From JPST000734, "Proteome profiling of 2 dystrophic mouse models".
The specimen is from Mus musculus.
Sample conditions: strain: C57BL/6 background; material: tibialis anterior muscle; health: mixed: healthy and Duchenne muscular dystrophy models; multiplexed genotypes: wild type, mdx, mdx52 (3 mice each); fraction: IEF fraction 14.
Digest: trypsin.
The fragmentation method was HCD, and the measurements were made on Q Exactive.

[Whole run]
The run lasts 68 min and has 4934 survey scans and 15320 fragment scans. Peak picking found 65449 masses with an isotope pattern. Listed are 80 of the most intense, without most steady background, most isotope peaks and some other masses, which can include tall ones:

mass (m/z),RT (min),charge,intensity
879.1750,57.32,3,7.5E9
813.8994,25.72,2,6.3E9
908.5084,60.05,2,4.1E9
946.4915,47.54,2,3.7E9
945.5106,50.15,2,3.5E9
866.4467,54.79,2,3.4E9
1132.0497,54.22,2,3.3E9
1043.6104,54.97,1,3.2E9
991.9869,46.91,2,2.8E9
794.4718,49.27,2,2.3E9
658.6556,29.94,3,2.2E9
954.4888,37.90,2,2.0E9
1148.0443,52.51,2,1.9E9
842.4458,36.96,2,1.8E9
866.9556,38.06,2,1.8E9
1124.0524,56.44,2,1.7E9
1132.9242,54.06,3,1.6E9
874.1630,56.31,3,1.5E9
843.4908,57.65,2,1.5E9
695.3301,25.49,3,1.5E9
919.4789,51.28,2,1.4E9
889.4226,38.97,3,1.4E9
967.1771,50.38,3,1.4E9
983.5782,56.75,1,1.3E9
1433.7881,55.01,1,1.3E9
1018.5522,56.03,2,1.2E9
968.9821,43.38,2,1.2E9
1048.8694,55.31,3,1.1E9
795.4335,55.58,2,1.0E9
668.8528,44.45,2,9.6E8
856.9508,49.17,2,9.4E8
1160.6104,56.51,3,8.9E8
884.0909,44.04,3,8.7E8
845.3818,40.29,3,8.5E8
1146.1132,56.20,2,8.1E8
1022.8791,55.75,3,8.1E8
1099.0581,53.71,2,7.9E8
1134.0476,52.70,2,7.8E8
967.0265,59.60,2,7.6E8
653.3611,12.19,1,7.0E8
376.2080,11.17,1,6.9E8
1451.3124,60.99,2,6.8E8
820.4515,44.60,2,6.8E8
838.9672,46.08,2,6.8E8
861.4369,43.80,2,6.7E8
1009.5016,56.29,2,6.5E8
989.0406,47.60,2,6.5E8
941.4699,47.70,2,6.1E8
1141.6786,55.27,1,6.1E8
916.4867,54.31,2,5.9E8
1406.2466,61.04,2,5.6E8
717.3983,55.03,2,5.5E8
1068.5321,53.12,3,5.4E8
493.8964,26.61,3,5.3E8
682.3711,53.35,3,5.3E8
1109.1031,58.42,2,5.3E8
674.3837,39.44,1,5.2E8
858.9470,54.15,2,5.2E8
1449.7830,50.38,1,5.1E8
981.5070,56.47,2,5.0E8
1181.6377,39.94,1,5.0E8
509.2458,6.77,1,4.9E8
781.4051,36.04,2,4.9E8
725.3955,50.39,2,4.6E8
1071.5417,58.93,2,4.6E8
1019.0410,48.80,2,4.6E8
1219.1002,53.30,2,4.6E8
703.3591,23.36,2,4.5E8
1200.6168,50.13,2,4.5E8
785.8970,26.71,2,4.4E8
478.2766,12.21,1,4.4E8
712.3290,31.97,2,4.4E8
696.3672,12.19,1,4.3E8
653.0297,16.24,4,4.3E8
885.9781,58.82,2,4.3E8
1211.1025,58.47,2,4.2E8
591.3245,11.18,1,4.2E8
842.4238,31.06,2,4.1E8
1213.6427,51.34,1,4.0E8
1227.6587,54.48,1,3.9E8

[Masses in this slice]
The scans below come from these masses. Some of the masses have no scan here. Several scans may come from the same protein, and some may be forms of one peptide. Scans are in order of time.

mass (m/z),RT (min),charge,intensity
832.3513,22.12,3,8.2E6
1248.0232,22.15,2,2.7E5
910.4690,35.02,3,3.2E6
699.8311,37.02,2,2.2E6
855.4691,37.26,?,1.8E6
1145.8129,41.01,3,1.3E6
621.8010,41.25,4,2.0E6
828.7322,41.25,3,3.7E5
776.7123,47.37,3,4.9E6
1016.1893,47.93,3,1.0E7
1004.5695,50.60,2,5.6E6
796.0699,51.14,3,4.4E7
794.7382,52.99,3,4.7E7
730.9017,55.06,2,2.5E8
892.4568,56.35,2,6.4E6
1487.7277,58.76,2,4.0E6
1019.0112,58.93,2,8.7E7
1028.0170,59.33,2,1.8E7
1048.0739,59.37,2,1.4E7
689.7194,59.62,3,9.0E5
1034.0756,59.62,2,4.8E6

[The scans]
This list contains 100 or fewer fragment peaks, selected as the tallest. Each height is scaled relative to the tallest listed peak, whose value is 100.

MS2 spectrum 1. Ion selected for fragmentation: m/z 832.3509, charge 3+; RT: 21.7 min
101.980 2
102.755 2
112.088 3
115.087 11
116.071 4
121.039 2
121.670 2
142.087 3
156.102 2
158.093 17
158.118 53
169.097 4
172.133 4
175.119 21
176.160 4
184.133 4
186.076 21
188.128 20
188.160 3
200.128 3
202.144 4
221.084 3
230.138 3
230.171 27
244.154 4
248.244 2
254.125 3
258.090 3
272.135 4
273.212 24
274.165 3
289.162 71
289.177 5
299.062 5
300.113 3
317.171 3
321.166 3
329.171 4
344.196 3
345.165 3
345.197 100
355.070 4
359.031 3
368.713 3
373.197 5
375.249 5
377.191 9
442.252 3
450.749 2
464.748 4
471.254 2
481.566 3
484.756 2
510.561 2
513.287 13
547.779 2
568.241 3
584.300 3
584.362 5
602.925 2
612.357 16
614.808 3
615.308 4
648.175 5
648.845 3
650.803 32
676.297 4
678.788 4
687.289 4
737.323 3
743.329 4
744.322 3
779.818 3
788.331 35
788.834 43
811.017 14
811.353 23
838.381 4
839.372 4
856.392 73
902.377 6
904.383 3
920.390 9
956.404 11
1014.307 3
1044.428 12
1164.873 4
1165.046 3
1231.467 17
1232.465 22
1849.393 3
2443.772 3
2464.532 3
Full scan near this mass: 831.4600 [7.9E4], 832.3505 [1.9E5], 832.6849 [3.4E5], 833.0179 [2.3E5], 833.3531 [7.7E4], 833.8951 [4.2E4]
Proposed peptide: (tmt)-DPAVC(cam)RPC(cam)DC(cam)DPM(ox)GSQDGGR (near certain, 99%)
Source protein: Laminin subunit beta-2 (Lamb2, Q61292)
Identified fragments: 112.09 = R-NH3 immonium, 158.09 = y1-NH3, 175.12 = y1, 230.17 = intact tag, 272.14 = y3-NH3, 289.16 = y3, 345.20 = b1, 442.25 = b2, 464.75 = b6²⁺, 513.29 = b3, 584.30 = internal PAVC(cam)R, 584.36 = a4, 612.36 = b4, 648.18 = internal PC(cam)DC(cam)D, 650.80 = b9²⁺, 676.30 = y7, 779.82 = b11-NH3²⁺, 788.33 = b11²⁺, 788.83 = b11²⁺ isotope, 811.02 = precursor-CH4SO³⁺, 811.35 = precursor-CH4SO³⁺ isotope, 856.39 = y9-CH4SO, 902.38 = y9-H2O, 920.39 = y9

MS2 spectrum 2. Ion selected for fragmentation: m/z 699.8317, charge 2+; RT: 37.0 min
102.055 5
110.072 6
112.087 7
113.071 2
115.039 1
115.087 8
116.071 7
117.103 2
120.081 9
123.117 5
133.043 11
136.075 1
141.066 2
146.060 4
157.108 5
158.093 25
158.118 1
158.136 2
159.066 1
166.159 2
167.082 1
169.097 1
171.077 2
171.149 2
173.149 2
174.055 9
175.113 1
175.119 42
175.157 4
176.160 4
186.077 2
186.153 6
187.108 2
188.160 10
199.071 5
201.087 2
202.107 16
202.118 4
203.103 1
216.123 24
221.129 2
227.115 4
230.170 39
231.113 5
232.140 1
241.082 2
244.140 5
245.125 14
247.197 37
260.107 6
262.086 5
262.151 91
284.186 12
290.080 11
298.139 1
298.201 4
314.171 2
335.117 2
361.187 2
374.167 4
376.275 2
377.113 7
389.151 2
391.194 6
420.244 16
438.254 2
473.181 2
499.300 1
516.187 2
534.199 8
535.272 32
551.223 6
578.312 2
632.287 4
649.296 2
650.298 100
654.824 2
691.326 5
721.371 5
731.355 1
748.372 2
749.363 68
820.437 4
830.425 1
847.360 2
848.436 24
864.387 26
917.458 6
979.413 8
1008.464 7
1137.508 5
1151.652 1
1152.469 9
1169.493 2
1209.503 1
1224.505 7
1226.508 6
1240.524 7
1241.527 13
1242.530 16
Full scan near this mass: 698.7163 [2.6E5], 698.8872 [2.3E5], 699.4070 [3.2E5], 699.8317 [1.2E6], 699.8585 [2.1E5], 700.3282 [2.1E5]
Proposed peptide: (tmt)-W(kyn)DDVVC(cam)ESR (very likely, 90%)
Source protein: Laminin subunit beta-2 (Lamb2, Q61292)
Identified fragments: 102.06 = E immonium, 112.09 = R-NH3 immonium, 133.04 = C(cam) immonium, 157.11 = y1-H2O, 158.09 = y1-NH3, 175.12 = y1, 230.17 = intact tag, 244.14 = y2-H2O, 245.13 = y2-NH3, 260.11 = internal VC(cam), 262.09 = internal C(cam)E-CO, 262.15 = y2, 290.08 = internal C(cam)E, 314.17 = internal DVV, 374.17 = y3-NH3, 377.11 = internal C(cam)ES, 389.15 = internal VC(cam)E, 391.19 = y3, 420.24 = b1, 534.20 = y4-NH3, 535.27 = b2, 551.22 = y4, 632.29 = b3-H2O, 650.30 = b3, 721.37 = a4, 731.36 = b4-H2O, 749.36 = b4, 820.44 = a5, 830.43 = b5-H2O, 847.36 = y7-NH3, 848.44 = b5, 864.39 = y7, 979.41 = y8, 1008.46 = b6, 1137.51 = b7

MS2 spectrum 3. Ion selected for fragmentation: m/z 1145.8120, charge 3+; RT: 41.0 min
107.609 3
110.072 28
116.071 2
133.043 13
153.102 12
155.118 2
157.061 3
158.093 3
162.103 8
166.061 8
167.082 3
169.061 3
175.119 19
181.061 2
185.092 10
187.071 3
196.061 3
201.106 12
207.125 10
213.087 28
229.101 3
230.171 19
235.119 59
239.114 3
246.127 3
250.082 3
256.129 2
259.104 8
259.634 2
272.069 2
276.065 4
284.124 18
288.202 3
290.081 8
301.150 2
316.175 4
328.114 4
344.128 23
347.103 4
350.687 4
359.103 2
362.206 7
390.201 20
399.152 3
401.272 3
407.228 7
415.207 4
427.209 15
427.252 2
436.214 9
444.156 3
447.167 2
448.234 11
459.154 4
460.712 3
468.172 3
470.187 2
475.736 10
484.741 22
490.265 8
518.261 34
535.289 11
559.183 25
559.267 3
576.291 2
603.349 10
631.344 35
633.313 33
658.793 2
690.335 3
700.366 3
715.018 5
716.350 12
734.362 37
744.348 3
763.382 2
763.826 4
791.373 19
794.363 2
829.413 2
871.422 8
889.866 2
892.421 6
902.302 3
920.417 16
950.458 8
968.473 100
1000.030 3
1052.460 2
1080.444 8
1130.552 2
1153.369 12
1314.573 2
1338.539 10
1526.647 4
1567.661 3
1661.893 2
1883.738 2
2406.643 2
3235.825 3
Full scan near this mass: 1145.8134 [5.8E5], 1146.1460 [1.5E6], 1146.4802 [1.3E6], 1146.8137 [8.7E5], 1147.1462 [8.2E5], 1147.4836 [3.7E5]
Proposed peptide: (tmt)-C(cam)QLC(cam)EC(cam)SGNIDPMDPDAC(cam)DPHTGQC(cam)LR (near certain, 99%)
Source protein: Laminin subunit beta-2 (Lamb2, Q61292)
Identified fragments: 110.07 = H immonium, 133.04 = C(cam) immonium, 158.09 = y1-NH3, 175.12 = y1, 185.09 = internal DP-CO, 187.07 = internal DA, 201.11 = internal PM-CO, 207.13 = internal PH-CO, 213.09 = internal DP, 229.10 = internal PM, 230.17 = intact tag, 235.12 = internal PH, 239.11 = internal HT, 259.10 = internal SGN, 272.07 = internal C(cam)E-H2O, 276.07 = internal C(cam)D, 284.12 = internal PDA, 288.20 = y2, 290.08 = internal C(cam)E, 328.11 = internal DPD, 344.13 = internal DPM, 347.10 = internal DAC(cam), 362.21 = a1, 390.20 = b1, 399.15 = internal DPDA, 427.21 = y7-H2O²⁺, 436.21 = y7²⁺, 444.16 = internal PDAC(cam), 447.17 = internal TGQC(cam), 448.23 = y3, 459.15 = internal DPMD, 475.74 = y8-H2O²⁺, 484.74 = y8²⁺, 490.27 = a2, 518.26 = b2, 559.18 = internal PDAC(cam)D, 559.27 = y4-NH3, 576.29 = y4, 603.35 = a3, 631.34 = b3, 633.31 = y5, 716.35 = y6-H2O, 734.36 = y6, 763.38 = a4, 763.83 = y13²⁺, 791.37 = b4, 871.42 = y7, 892.42 = a5, 920.42 = b5, 950.46 = y8-H2O, 968.47 = y8, 1052.46 = a6, 1080.44 = b6, 1314.57 = y11, 1338.54 = b9, 1526.65 = y13

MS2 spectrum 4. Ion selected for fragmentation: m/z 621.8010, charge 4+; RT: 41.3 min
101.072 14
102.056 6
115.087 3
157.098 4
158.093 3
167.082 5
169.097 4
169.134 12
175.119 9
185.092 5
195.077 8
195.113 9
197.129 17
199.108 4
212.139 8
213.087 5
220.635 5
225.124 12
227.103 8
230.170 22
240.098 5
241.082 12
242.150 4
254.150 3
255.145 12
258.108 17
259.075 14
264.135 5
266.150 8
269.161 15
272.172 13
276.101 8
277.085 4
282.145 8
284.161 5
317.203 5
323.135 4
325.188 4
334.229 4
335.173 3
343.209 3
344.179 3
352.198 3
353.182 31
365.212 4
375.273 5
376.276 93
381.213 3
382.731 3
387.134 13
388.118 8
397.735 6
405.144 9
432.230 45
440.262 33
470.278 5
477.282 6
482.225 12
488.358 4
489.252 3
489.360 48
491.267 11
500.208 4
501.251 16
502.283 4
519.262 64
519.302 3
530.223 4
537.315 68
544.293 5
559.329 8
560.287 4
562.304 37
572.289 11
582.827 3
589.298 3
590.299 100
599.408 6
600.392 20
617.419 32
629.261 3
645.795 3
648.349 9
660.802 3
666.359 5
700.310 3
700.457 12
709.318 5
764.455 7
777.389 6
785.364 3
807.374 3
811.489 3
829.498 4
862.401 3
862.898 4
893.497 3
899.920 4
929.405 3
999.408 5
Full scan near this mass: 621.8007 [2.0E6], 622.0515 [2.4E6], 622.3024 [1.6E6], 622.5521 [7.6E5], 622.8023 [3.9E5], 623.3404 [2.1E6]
Proposed peptide: (tmt)-SDSAPPSPVSATVPEEEPPAPR and a calcium ion in place of two protons (+37.947 Da), position not fixed by the fragments (very likely, 90%)
Source protein: Junctophilin-2 (Jph2, Q9ET78)
Identified fragments: 102.06 = E immonium, 158.09 = y1-NH3, 175.12 = y1, 220.64 = y4²⁺, 230.17 = intact tag, 255.15 = y2-NH3, 264.14 = internal PPS-H2O, 266.15 = internal APP, 269.16 = y5²⁺, 272.17 = y2, 282.15 = internal PPS, 284.16 = internal SPV, 317.20 = b1, 343.21 = y3, 353.18 = internal SAPP, 381.21 = internal PSPV, 432.23 = b2, 440.26 = y4, 491.27 = a3, 501.25 = b3-H2O, 519.26 = b3, 530.22 = y9²⁺, 537.32 = y5, 562.30 = a4, 572.29 = b4-H2O, 590.30 = b4, 648.35 = y6-H2O, 666.36 = y6, 700.31 = y13-H2O²⁺, 709.32 = y13²⁺, 777.39 = y7-H2O, 807.37 = y15²⁺

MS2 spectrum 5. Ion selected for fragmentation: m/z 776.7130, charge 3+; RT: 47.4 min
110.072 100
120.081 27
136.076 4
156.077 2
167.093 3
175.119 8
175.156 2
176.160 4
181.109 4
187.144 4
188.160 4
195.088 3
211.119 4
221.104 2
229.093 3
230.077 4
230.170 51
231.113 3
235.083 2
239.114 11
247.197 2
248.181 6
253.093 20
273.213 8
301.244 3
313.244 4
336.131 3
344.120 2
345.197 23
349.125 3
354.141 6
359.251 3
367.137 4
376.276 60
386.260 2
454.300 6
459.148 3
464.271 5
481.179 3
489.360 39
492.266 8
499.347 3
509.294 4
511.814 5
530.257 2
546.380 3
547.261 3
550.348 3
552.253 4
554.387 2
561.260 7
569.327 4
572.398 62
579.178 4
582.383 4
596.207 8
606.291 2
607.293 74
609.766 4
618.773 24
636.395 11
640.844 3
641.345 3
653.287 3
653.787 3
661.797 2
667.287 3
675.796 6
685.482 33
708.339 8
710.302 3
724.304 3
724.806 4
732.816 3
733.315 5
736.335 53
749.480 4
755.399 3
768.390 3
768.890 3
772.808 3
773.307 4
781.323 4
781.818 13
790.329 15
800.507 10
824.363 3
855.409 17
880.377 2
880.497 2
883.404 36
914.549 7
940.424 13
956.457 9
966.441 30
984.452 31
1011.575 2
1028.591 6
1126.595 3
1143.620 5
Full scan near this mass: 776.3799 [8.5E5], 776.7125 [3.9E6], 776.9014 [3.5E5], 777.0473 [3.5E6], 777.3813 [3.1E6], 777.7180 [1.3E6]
Proposed peptide: (tmt)-DFDEFTHDNNDIM(ox)LK(tmt) (near certain, 99%)
Source protein: RIKEN cDNA 2700097O09 gene (2700097O09Rik, Q6PGK3)
Identified fragments: 110.07 = H immonium, 120.08 = F immonium, 211.12 = internal TH-CO, 221.10 = internal TH-H2O, 229.09 = internal NN, 230.08 = internal DN, 230.17 = intact tag, 239.11 = internal TH, 253.09 = internal HD, 336.13 = internal THD-H2O, 344.12 = internal DNN, 345.20 = b1, 354.14 = internal THD, 359.25 = y1-NH3, 367.14 = internal HDN, 376.28 = y1, 459.15 = internal DNND, 464.27 = a2, 481.18 = internal HDNN, 489.36 = y2, 492.27 = b2, 552.25 = b7-H2O²⁺, 561.26 = b7²⁺, 572.40 = y3-CH4SO, 607.29 = b3, 609.77 = b8-H2O²⁺, 618.77 = b8²⁺, 636.40 = y3, 667.29 = b9-NH3²⁺, 675.80 = b9²⁺, 685.48 = y4-CH4SO, 708.34 = a4, 724.30 = b10-NH3²⁺, 724.81 = b10-NH3²⁺ isotope, 732.82 = b10²⁺, 733.32 = b10²⁺ isotope, 736.34 = b4, 749.48 = y4, 781.32 = b11-H2O²⁺, 781.82 = b11-NH3²⁺, 790.33 = b11²⁺, 800.51 = y5-CH4SO, 855.41 = a5, 883.40 = b5, 914.55 = y6-CH4SO, 956.46 = a6, 966.44 = b6-H2O, 984.45 = b6, 1028.59 = y7-CH4SO, 1143.62 = y8-CH4SO

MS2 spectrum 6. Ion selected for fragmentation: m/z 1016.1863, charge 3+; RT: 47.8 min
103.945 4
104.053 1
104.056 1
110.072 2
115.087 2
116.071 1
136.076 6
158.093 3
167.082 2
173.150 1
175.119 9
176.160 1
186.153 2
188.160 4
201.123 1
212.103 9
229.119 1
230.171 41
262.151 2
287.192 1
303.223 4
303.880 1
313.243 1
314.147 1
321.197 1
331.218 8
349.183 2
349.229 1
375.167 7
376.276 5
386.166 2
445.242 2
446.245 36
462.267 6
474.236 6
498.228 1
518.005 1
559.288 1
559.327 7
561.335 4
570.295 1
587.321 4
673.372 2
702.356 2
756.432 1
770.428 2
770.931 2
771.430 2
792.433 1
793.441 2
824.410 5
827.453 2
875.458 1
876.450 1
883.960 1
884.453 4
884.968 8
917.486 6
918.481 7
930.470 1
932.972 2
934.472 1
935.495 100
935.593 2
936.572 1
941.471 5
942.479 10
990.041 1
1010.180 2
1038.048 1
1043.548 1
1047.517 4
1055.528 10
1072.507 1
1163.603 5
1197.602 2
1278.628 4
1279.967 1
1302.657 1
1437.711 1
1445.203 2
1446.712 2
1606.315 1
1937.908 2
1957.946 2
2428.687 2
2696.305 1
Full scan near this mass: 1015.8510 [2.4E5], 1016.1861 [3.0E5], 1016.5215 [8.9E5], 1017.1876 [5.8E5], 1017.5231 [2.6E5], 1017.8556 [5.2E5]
Proposed peptide: (tmt)-TDLNH(ox)ENLK(tmt)GGDDLDPNYVLSSR (likely, 65%) / something else (long shot, 35%)
Source protein: Creatine kinase M-type (Ckm, P07310), if the peptide is right
Identified fragments: 110.07 = H immonium, 136.08 = Y immonium, 158.09 = y1-NH3, 175.12 = y1, 201.12 = internal LS, 212.10 = internal PN, 229.12 = internal DL, 230.17 = intact tag, 262.15 = y2, 303.22 = a1, 331.22 = b1, 349.18 = y3, 375.17 = internal PNY, 445.24 = y4-NH3, 446.25 = b2, 462.27 = y4, 474.24 = internal PNYV, 559.33 = b3, 561.34 = y5, 587.32 = internal PNYVL, 673.37 = b4, 770.43 = b9²⁺, 770.93 = b9²⁺ isotope, 771.43 = b9²⁺ 2nd isotope, 827.45 = b11²⁺, 876.45 = b12-NH3²⁺, 884.97 = b12²⁺, 917.49 = y8-H2O, 935.50 = y8, 942.48 = b13²⁺, 1010.18 = precursor-H2O³⁺, 1163.60 = y10, 1278.63 = y11

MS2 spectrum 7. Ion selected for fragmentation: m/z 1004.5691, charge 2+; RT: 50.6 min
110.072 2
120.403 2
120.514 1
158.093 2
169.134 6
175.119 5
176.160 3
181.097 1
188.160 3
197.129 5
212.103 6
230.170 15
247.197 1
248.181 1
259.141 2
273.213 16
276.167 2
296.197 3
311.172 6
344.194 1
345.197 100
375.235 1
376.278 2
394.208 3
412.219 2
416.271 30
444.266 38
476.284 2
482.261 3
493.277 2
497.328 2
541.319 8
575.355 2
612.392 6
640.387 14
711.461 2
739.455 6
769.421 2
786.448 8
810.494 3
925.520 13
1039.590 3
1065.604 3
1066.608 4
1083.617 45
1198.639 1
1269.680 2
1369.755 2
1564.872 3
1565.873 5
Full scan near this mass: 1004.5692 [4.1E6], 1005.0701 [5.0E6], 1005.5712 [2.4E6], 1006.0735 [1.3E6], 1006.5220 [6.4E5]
Proposed peptide: (tmt)-DVPVVADPTVPNVTVTR (near certain, 99%)
Source protein: Rho GDP-dissociation inhibitor 2 (Arhgdib, Q61599)
Identified fragments: 158.09 = y1-NH3, 169.13 = internal VP-CO, 175.12 = y1, 197.13 = internal VP, 212.10 = internal PN, 230.17 = intact tag, 259.14 = y2-NH3, 276.17 = y2, 296.20 = internal VPV, 311.17 = internal VPN, 345.20 = b1, 375.24 = y3, 412.22 = internal TVPN, 416.27 = a2, 444.27 = b2, 476.28 = y4, 482.26 = internal PVVAD, 541.32 = b3, 575.36 = y5, 612.39 = a4, 640.39 = b4, 711.46 = a5, 739.46 = b5, 769.42 = y7-NH3, 786.45 = y7, 810.49 = b6, 925.52 = b7, 1065.60 = y10-H2O, 1083.62 = y10, 1198.64 = y11, 1269.68 = y12, 1564.87 = y15, 1565.87 = y15 isotope

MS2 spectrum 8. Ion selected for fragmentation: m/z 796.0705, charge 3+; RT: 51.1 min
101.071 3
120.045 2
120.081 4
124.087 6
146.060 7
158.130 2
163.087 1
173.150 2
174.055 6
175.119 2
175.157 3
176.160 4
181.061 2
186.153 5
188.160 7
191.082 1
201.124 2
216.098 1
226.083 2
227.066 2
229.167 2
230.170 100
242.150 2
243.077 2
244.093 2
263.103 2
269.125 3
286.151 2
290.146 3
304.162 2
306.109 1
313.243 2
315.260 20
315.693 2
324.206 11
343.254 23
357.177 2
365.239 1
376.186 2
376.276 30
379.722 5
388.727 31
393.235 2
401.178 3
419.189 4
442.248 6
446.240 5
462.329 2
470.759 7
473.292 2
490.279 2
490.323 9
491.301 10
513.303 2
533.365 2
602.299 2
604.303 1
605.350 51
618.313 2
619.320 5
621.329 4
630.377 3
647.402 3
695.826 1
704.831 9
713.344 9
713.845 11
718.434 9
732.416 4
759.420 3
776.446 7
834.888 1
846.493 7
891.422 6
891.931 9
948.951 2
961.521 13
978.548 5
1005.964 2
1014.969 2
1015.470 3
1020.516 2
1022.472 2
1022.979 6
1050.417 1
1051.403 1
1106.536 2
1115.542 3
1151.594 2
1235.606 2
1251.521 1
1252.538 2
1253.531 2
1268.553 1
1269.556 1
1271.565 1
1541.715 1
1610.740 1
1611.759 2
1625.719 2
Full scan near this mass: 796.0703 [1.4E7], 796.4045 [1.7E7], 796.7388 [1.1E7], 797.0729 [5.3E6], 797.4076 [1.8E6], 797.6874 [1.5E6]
Proposed peptide: (tmt)-IFDLQDW(kyn)SQEDERDK(tmt) (very likely, 90%)
Source protein: Succinate--CoA ligase [ADP-forming] subunit beta, mitochondrial (Sucla2, Q9Z2I9)
Identified fragments: 101.07 = Q immonium, 120.08 = F immonium, 216.10 = internal SQ, 230.17 = intact tag, 242.15 = internal LQ, 244.09 = internal QD, 263.10 = internal FD, 286.15 = internal ER, 306.11 = internal DW(kyn), 315.26 = a1, 315.69 = y3-NH3²⁺, 324.21 = y3²⁺, 343.25 = b1, 357.18 = internal DLQ, 376.19 = internal FDL, 376.28 = y1, 379.72 = y4-H2O²⁺, 388.73 = y4²⁺, 401.18 = internal DER, 446.24 = y5²⁺, 462.33 = a2, 473.29 = y2-H2O, 490.32 = b2, 491.30 = y2, 605.35 = b3, 618.31 = y8²⁺, 630.38 = y3-NH3, 647.40 = y3, 704.83 = y9-NH3²⁺, 713.34 = y9²⁺, 713.85 = y9²⁺ isotope, 718.43 = b4, 759.42 = y4-NH3, 776.45 = y4, 834.89 = y11²⁺, 846.49 = b5, 891.42 = y12²⁺, 891.93 = y12²⁺ isotope, 948.95 = y13²⁺, 961.52 = b6, 1005.96 = b14²⁺, 1020.52 = y6, 1022.47 = y14²⁺, 1022.98 = y14²⁺ isotope, 1151.59 = b7, 1235.61 = y8, 1610.74 = b11

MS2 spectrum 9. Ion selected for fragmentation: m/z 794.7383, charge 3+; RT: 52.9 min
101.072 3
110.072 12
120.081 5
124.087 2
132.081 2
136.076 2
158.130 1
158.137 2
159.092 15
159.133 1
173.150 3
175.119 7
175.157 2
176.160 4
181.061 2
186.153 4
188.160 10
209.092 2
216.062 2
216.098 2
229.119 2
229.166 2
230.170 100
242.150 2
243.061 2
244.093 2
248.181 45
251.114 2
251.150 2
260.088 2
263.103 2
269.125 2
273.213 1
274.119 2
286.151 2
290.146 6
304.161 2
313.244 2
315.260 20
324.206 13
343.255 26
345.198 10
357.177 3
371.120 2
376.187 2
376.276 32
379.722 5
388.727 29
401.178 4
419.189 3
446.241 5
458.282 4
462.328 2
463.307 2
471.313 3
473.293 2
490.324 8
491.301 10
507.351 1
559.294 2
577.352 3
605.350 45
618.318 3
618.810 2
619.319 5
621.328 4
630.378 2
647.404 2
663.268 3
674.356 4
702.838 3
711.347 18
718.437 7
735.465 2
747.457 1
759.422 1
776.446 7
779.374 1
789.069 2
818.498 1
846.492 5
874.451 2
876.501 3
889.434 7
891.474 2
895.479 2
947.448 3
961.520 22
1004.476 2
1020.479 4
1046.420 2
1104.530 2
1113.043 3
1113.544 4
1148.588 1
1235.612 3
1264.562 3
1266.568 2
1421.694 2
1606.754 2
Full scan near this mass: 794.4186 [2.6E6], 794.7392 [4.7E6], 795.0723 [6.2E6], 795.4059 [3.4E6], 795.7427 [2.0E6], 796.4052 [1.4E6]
Against scan 8, the neutral mass is about 4.00 Da lighter. Shared peaks include scan 8's y1, y2, y3, y3²⁺, y4, y4²⁺, y5²⁺ and y8. Moved by the same mass, divided by the ion's charge: scan 8's b11 to 1606.75, y9²⁺ to 711.35, y12²⁺ to 889.43, y14²⁺ to 1020.48.
Proposed peptide: (tmt)-IFDLQDWSQEDERDK(tmt) (near certain, 99%)
Source protein: Succinate--CoA ligase [ADP-forming] subunit beta, mitochondrial (Sucla2, Q9Z2I9)
Identified fragments: 101.07 = Q immonium, 120.08 = F immonium, 159.09 = W immonium, 216.10 = internal SQ, 229.12 = internal DL, 230.17 = intact tag, 242.15 = internal LQ, 244.09 = internal QD, 263.10 = internal FD, 274.12 = internal WS, 286.15 = internal ER, 315.26 = a1, 324.21 = y3²⁺, 343.26 = b1, 357.18 = internal DLQ, 376.19 = internal FDL, 376.28 = y1, 379.72 = y4-H2O²⁺, 388.73 = y4²⁺, 401.18 = internal DER, 446.24 = y5²⁺, 462.33 = a2, 473.29 = y2-H2O, 490.32 = b2, 491.30 = y2, 577.35 = a3, 605.35 = b3, 630.38 = y3-NH3, 647.40 = y3, 702.84 = y9-NH3²⁺, 711.35 = y9²⁺, 718.44 = b4, 759.42 = y4-NH3, 776.45 = y4, 789.07 = precursor-NH3³⁺, 818.50 = a5, 846.49 = b5, 874.45 = y5-NH3, 889.43 = y12²⁺, 891.47 = y5, 961.52 = b6, 1020.48 = y14²⁺, 1235.61 = y8, 1421.69 = y9, 1606.75 = b11

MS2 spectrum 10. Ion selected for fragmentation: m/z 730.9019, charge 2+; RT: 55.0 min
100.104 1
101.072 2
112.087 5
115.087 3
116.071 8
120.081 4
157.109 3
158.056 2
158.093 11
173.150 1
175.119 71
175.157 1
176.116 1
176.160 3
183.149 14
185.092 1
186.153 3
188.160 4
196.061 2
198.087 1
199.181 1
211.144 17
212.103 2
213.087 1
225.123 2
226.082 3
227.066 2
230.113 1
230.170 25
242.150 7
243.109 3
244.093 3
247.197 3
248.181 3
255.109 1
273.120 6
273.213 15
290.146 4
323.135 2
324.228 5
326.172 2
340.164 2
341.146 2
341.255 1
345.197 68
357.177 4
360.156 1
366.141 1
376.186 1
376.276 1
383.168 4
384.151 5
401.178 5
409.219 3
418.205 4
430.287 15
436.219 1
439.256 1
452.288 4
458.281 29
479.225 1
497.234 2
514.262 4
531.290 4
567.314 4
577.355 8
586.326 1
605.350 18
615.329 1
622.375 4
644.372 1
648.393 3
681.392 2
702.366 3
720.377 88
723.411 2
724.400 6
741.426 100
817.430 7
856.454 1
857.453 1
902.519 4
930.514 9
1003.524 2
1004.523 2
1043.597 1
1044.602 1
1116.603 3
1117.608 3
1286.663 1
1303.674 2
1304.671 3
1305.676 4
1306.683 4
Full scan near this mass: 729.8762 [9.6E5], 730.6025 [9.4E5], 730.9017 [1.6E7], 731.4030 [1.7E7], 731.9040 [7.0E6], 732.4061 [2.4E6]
Proposed peptide: (tmt)-DLFDPIIQDR (near certain, 99%)
Source protein: Creatine kinase M-type (Ckm, P07310)
Identified fragments: 101.07 = Q immonium, 112.09 = R-NH3 immonium, 120.08 = F immonium, 157.11 = y1-H2O, 158.09 = y1-NH3, 175.12 = y1, 183.15 = internal PI-CO, 185.09 = internal DP-CO, 211.14 = internal PI, 213.09 = internal DP, 230.17 = intact tag, 242.15 = internal IQ, 244.09 = internal QD, 273.12 = y2-NH3, 290.15 = y2, 324.23 = internal PII, 326.17 = internal DPI, 345.20 = b1, 357.18 = internal IQD, 360.16 = internal FDP, 376.19 = internal LFD, 401.18 = y3-NH3, 418.21 = y3, 430.29 = a2, 439.26 = internal DPII, 452.29 = internal PIIQ, 458.28 = b2, 514.26 = y4-NH3, 531.29 = y4, 567.31 = internal PIIQD, 577.36 = a3, 605.35 = b3, 644.37 = y5, 702.37 = b4-H2O, 720.38 = b4, 723.41 = y6-H2O, 724.40 = y6-NH3, 741.43 = y6, 817.43 = b5, 856.45 = y7, 857.45 = y7 isotope, 902.52 = a6, 930.51 = b6, 1003.52 = y8, 1004.52 = y8 isotope, 1043.60 = b7, 1116.60 = y9, 1117.61 = y9 isotope

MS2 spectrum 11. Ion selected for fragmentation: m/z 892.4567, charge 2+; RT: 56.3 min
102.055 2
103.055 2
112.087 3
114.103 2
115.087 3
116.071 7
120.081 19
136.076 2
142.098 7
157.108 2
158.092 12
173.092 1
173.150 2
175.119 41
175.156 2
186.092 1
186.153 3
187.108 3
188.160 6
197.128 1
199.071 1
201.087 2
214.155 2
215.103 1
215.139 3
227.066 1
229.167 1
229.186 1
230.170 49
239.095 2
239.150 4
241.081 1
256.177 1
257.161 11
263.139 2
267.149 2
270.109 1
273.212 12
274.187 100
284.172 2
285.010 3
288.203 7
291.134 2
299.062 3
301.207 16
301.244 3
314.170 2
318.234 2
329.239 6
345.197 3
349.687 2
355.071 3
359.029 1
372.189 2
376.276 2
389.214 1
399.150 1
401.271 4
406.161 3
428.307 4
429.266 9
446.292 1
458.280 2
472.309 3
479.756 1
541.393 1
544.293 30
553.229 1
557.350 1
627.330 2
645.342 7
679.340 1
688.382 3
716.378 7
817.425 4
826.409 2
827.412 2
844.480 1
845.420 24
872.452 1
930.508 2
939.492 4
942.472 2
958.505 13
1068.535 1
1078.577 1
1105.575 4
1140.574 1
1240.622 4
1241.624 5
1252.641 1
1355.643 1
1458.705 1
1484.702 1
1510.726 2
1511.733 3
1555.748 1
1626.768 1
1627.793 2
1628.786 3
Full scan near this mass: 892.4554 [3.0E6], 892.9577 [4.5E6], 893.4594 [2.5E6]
Proposed peptide: (tmt)-AQDTAELFFE(me)DVR (very likely, 90%)
Source protein: Long-chain specific acyl-CoA dehydrogenase, mitochondrial (Acadl, P51174)
Identified fragments: 102.06 = E immonium, 112.09 = R-NH3 immonium, 120.08 = F immonium, 157.11 = y1-H2O, 158.09 = y1-NH3, 173.09 = internal TA, 175.12 = y1, 187.11 = internal DV-CO, 201.09 = internal AE, 215.10 = internal DV, 230.17 = intact tag, 256.18 = y2-H2O, 257.16 = y2-NH3, 263.14 = internal FE(me)-CO, 273.21 = a1, 274.19 = y2, 291.13 = internal FE(me), 301.21 = b1, 314.17 = internal AEL, 372.19 = y3-NH3, 389.21 = y3, 401.27 = a2, 406.16 = internal FE(me)D, 429.27 = b2, 544.29 = b3, 553.23 = internal FFE(me)D, 627.33 = b4-H2O, 645.34 = b4, 679.34 = y5, 688.38 = a5, 716.38 = b5, 817.43 = a6, 826.41 = y6, 827.41 = b6-H2O, 845.42 = b6, 930.51 = a7, 939.49 = y7, 958.51 = b7, 1068.54 = y8, 1105.58 = b8, 1240.62 = y10, 1241.62 = y10 isotope, 1252.64 = b9, 1355.64 = y11, 1510.73 = b11, 1511.73 = b11 isotope

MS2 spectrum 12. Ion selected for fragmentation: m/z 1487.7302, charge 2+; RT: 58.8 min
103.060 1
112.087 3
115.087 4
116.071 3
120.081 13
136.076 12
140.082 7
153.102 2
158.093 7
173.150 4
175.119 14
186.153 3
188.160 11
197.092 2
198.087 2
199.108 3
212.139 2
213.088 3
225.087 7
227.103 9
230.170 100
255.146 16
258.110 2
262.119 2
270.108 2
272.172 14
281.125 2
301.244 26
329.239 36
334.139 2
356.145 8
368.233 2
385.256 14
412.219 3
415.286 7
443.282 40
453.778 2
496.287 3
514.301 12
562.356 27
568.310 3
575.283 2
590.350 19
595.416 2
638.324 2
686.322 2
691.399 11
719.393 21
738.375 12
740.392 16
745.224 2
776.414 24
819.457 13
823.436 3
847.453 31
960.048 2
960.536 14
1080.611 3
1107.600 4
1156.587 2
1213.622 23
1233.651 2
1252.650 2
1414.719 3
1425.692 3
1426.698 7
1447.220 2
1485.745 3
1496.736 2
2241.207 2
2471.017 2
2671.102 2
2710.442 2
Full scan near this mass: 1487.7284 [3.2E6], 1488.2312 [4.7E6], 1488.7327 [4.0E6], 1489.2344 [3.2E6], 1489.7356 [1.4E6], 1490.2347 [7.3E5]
Proposed peptide: (tmt)-VNFEGALFSGYAPDGGLYM(ox)PEELPR (near certain, 99%)
Source protein: Threonine synthase-like 2 (Thnsl2, Q80W22)
Identified fragments: 112.09 = R-NH3 immonium, 120.08 = F immonium, 136.08 = Y immonium, 158.09 = y1-NH3, 175.12 = y1, 199.11 = internal PE-CO, 213.09 = internal PD, 227.10 = internal PE, 230.17 = intact tag, 255.15 = y2-NH3, 258.11 = internal EGA, 262.12 = internal NF, 270.11 = internal PDG, 272.17 = y2, 301.24 = a1, 329.24 = b1, 334.14 = internal FEG, 356.15 = internal PEE, 368.23 = y3-NH3, 385.26 = y3, 415.29 = a2, 443.28 = b2, 496.29 = y4-H2O, 514.30 = y4, 562.36 = a3, 590.35 = b3, 691.40 = a4, 719.39 = b4, 740.39 = y6, 776.41 = b5, 819.46 = a6, 823.44 = y7-CH4SO, 847.45 = b6, 960.54 = b7, 1107.60 = b8, 1213.62 = y11-CH4SO, 1233.65 = b10-H2O, 1414.72 = b11, 1425.69 = y13-CH4SO, 1485.75 = b12, 1496.74 = y14-CH4SO

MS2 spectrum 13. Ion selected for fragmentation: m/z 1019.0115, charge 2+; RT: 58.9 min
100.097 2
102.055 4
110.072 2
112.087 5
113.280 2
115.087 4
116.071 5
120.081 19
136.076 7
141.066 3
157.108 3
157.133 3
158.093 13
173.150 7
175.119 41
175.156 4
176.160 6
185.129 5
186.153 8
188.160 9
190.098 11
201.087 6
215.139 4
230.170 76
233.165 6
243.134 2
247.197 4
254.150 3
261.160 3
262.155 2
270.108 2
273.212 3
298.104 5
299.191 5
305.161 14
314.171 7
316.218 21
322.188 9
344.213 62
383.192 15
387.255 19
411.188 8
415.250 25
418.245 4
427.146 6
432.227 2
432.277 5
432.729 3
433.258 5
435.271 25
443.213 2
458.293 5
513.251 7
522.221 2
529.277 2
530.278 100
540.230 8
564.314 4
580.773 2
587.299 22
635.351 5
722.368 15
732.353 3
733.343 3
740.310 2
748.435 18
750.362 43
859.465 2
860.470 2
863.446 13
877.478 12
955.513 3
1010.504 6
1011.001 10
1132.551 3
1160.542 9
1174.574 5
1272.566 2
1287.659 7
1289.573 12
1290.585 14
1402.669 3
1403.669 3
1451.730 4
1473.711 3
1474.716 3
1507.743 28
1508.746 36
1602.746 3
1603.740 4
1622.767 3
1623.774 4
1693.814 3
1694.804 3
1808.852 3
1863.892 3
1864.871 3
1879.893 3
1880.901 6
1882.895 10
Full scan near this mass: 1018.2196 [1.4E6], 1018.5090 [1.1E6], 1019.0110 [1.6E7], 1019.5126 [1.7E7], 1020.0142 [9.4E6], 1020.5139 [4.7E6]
Proposed peptide: (tmt)-NADGYID(-h2o)AEELAEIFR (likely, 75%) / (tmt)-NADGYIDAE(-h2o)ELAEIFR (long shot, 15%)
The fragments leave the site open.
Source protein: Troponin C, skeletal muscle (Tnnc2, P20801)
Identified fragments (first sequence): 102.06 = E immonium, 112.09 = R-NH3 immonium, 120.08 = F immonium, 136.08 = Y immonium, 157.11 = y1-H2O, 157.13 = internal LA-CO, 158.09 = y1-NH3, 175.12 = y1, 185.13 = internal LA, 201.09 = internal AE, 215.14 = internal EL-CO, 230.17 = intact tag, 233.17 = internal IF-CO, 243.13 = internal EL, 261.16 = internal IF, 298.10 = internal D(-h2o)AE, 305.16 = y2-NH3, 314.17 = internal ELA, 316.22 = a1, 322.19 = y2, 344.21 = b1, 387.26 = a2, 411.19 = internal ID(-h2o)AE, 415.25 = b2, 418.25 = y3-NH3, 427.15 = internal D(-h2o)AEE, 435.27 = y3, 443.21 = internal AEEL, 513.25 = b3-NH3, 530.28 = b3, 564.31 = y4, 587.30 = b4, 635.35 = y5, 722.37 = a5, 732.35 = b5-H2O, 733.34 = b5-NH3, 748.44 = y6, 750.36 = b5, 859.47 = y7-H2O, 860.47 = y7-H2O isotope, 863.45 = b6, 877.48 = y7, 1010.50 = precursor-NH3²⁺, 1011.00 = precursor-NH3²⁺ isotope, 1132.55 = a9, 1160.54 = b9, 1174.57 = y10, 1272.57 = b10-NH3, 1287.66 = y11, 1289.57 = b10, 1290.59 = b10 isotope, 1402.67 = b11, 1403.67 = b11 isotope, 1473.71 = b12, 1474.72 = b12 isotope, 1507.74 = y13, 1508.75 = y13 isotope, 1602.75 = b13, 1603.74 = b13 isotope, 1622.77 = y14, 1623.77 = y14 isotope, 1693.81 = y15, 1694.80 = y15 isotope

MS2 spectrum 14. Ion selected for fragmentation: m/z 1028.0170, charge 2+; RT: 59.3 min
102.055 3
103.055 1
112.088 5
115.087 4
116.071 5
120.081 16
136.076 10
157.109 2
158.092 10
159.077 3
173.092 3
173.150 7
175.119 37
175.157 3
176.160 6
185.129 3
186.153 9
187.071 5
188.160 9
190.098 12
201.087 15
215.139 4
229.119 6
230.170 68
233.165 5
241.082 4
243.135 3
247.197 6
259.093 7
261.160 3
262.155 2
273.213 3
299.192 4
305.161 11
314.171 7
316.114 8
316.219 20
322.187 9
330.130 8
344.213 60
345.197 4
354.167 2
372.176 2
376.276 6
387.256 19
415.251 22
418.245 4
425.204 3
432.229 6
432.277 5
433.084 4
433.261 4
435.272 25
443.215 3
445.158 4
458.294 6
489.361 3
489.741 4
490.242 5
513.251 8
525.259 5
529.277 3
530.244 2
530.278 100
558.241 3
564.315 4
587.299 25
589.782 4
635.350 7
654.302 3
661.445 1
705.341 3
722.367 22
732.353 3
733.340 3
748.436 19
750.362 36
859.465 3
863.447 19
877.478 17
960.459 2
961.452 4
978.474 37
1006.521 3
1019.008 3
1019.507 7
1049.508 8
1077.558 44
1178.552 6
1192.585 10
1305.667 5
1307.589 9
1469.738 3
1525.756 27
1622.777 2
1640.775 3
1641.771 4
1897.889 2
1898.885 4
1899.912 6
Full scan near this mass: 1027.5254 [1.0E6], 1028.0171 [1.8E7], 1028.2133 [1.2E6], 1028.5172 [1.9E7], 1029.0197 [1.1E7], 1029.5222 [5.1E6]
Proposed peptide: (tmt)-NADGYIDAEELAEIFR (near certain, 99%)
Source protein: Troponin C, skeletal muscle (Tnnc2, P20801)
Identified fragments: 102.06 = E immonium, 112.09 = R-NH3 immonium, 120.08 = F immonium, 136.08 = Y immonium, 157.11 = y1-H2O, 158.09 = y1-NH3, 159.08 = internal AD-CO, 173.09 = internal AE-CO, 175.12 = y1, 185.13 = internal LA, 187.07 = internal AD, 201.09 = internal AE, 215.14 = internal EL-CO, 229.12 = internal ID, 230.17 = intact tag, 233.17 = internal IF-CO, 241.08 = internal EE-H2O, 243.14 = internal EL, 259.09 = internal EE, 261.16 = internal IF, 305.16 = y2-NH3, 314.17 = internal ELA, 316.11 = internal DAE, 316.22 = a1, 322.19 = y2, 330.13 = internal AEE, 344.21 = b1, 354.17 = internal EEL-H2O, 372.18 = internal EEL, 387.26 = a2, 415.25 = b2, 418.25 = y3-NH3, 435.27 = y3, 443.22 = internal AEEL, 445.16 = internal DAEE, 513.25 = b3-NH3, 530.28 = b3, 564.32 = y4, 587.30 = b4, 635.35 = y5, 722.37 = a5, 732.35 = b5-H2O, 733.34 = b5-NH3, 748.44 = y6, 750.36 = b5, 859.47 = y7-H2O, 863.45 = b6, 877.48 = y7, 960.46 = b7-H2O, 961.45 = b7-NH3, 978.47 = b7, 1006.52 = y8, 1019.01 = precursor-H2O²⁺, 1019.51 = precursor-NH3²⁺, 1049.51 = b8, 1077.56 = y9, 1178.55 = b9, 1192.59 = y10, 1305.67 = y11, 1307.59 = b10, 1525.76 = y13, 1622.78 = y14-H2O, 1640.78 = y14, 1641.77 = y14 isotope

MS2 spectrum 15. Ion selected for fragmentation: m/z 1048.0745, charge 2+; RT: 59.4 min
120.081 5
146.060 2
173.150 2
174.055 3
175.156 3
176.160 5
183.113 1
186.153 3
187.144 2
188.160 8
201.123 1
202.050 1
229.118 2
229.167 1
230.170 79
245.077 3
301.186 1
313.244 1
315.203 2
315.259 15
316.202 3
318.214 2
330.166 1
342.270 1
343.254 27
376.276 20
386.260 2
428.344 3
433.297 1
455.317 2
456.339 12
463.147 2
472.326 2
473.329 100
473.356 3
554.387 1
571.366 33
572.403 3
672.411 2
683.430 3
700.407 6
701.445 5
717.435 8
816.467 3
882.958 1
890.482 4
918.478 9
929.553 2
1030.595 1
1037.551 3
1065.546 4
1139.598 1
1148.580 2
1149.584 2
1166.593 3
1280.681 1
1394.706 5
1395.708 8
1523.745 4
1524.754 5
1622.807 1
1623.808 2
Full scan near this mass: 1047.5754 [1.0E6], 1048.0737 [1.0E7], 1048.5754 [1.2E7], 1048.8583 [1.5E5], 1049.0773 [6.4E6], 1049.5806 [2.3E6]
Proposed peptide: (tmt)-LLDEW(diox)FTLDEVPK(tmt) (very likely, 90%)
Source protein: Extended synaptotagmin-2 (Esyt2, Q3TZZ7)
Identified fragments: 120.08 = F immonium, 201.12 = internal LD-CO, 229.12 = internal LD, 230.17 = intact tag, 245.08 = internal DE, 315.26 = a1, 330.17 = internal TLD, 343.25 = b1, 376.28 = y1, 428.34 = a2, 455.32 = y2-H2O, 456.34 = b2, 463.15 = internal DEW(diox), 473.33 = y2, 554.39 = y3-H2O, 571.37 = b3, 572.40 = y3, 672.41 = a4, 683.43 = y4-H2O, 700.41 = b4, 701.45 = y4, 816.47 = y5, 890.48 = a5, 918.48 = b5, 929.55 = y6, 1030.60 = y7, 1037.55 = a6, 1065.55 = b6, 1148.58 = b7-H2O, 1149.58 = b7-H2O isotope, 1166.59 = b7, 1394.71 = b9, 1395.71 = b9 isotope, 1523.75 = b10, 1524.75 = b10 isotope, 1622.81 = b11, 1623.81 = b11 isotope

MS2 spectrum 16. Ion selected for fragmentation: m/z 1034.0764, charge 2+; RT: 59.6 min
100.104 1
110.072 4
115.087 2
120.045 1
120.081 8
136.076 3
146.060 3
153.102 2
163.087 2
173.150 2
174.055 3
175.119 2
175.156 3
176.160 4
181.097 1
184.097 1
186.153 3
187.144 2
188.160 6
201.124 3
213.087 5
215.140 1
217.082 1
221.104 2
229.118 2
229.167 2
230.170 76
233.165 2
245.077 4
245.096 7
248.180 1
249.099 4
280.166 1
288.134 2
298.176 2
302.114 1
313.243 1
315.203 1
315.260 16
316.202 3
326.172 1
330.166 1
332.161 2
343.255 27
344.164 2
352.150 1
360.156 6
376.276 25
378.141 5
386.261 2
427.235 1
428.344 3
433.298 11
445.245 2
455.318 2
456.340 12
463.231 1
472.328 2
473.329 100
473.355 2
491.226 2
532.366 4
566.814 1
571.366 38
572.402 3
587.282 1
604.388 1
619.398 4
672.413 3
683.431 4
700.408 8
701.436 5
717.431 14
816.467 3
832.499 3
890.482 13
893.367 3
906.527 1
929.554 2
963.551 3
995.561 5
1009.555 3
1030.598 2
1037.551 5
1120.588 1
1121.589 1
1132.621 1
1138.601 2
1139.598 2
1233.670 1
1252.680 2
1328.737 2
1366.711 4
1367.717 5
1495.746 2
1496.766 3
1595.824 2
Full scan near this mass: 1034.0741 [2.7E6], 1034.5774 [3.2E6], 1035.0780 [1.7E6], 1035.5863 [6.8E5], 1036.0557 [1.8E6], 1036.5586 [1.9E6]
Compared with scan 15, the neutral mass is about 28.00 Da lighter. Recurring here: scan 15's b4, y1, y2, y3, y4, y5, y6 and y7. Moved by the same mass: scan 15's b5 to 890.48, b6 to 1037.55, b7 to 1138.60, b9 to 1366.71, b10 to 1495.75.
Proposed peptide: (tmt)-LLDEW(kyn)FTLDEVPK(tmt) (very likely, 90%)
Source protein: Extended synaptotagmin-2 (Esyt2, Q3TZZ7)
Identified fragments: 120.08 = F immonium, 187.14 = internal TL-CO, 201.12 = internal LD-CO, 215.14 = internal TL, 217.08 = internal DE-CO, 229.12 = internal LD, 230.17 = intact tag, 245.08 = internal DE, 315.26 = a1, 326.17 = internal EVP, 330.17 = internal TLD, 343.26 = b1, 376.28 = y1, 428.34 = a2, 455.32 = y2-H2O, 456.34 = b2, 473.33 = y2, 571.37 = b3, 572.40 = y3, 672.41 = a4, 683.43 = y4-H2O, 700.41 = b4, 701.44 = y4, 816.47 = y5, 890.48 = b5, 929.55 = y6, 1009.56 = a6, 1030.60 = y7, 1037.55 = b6, 1120.59 = b7-H2O, 1121.59 = b7-H2O isotope, 1138.60 = b7, 1139.60 = b7 isotope, 1233.67 = b8-H2O, 1366.71 = b9, 1367.72 = b9 isotope, 1495.75 = b10

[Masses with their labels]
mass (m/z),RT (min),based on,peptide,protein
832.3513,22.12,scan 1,(tmt)-DPAVC(cam)RPC(cam)DC(cam)DPM(ox)GSQDGGR,Lamb2
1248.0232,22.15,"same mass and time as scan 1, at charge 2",(tmt)-DPAVC(cam)RPC(cam)DC(cam)DPM(ox)GSQDGGR,Lamb2
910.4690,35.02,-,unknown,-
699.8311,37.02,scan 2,(tmt)-W(kyn)DDVVC(cam)ESR,Lamb2
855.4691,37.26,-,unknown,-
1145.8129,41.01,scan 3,(tmt)-C(cam)QLC(cam)EC(cam)SGNIDPMDPDAC(cam)DPHTGQC(cam)LR,Lamb2
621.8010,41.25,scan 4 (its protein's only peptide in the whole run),"(tmt)-SDSAPPSPVSATVPEEEPPAPR plus a calcium ion in place of two protons (+37.947 Da), site not determined",Jph2 (rests on one peptide)
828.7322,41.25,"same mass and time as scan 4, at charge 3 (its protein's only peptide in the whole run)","(tmt)-SDSAPPSPVSATVPEEEPPAPR, carrying a calcium ion in place of two protons (+37.947 Da) at an undetermined site",Jph2 (rests on one peptide)
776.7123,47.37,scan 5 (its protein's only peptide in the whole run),(tmt)-DFDEFTHDNNDIM(ox)LK(tmt),RIKEN cDNA 2700097O09 gene (Q6PGK3) (rests on one peptide)
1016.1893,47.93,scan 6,(tmt)-TDLNH(ox)ENLK(tmt)GGDDLDPNYVLSSR (uncertain),"Ckm, if the peptide is right"
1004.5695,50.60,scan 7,(tmt)-DVPVVADPTVPNVTVTR,Arhgdib
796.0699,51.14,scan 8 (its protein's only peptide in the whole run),(tmt)-IFDLQDW(kyn)SQEDERDK(tmt),Sucla2 (rests on one peptide)
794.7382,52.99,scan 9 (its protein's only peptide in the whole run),(tmt)-IFDLQDWSQEDERDK(tmt),Sucla2 (rests on one peptide)
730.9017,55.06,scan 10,(tmt)-DLFDPIIQDR,Ckm
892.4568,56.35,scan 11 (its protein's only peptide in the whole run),(tmt)-AQDTAELFFE(me)DVR,Acadl (rests on one peptide)
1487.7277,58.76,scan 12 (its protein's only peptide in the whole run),(tmt)-VNFEGALFSGYAPDGGLYM(ox)PEELPR,Thnsl2 (rests on one peptide)
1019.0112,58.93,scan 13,(tmt)-NADGYID(-h2o)AEELAEIFR (site uncertain),Tnnc2
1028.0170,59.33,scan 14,(tmt)-NADGYIDAEELAEIFR,Tnnc2
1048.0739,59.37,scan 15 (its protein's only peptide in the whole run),(tmt)-LLDEW(diox)FTLDEVPK(tmt),Esyt2 (rests on one peptide)
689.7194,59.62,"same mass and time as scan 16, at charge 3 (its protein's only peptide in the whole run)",(tmt)-LLDEW(kyn)FTLDEVPK(tmt),Esyt2 (rests on one peptide)
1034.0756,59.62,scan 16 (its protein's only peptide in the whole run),(tmt)-LLDEW(kyn)FTLDEVPK(tmt),Esyt2 (rests on one peptide)

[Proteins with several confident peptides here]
- Scans 1, 2 and 3: 3 peptides of Laminin subunit beta-2 (Lamb2, Q61292). These scans cover residues 200-208, 406-425 and 984-1010 of its 1799 residues.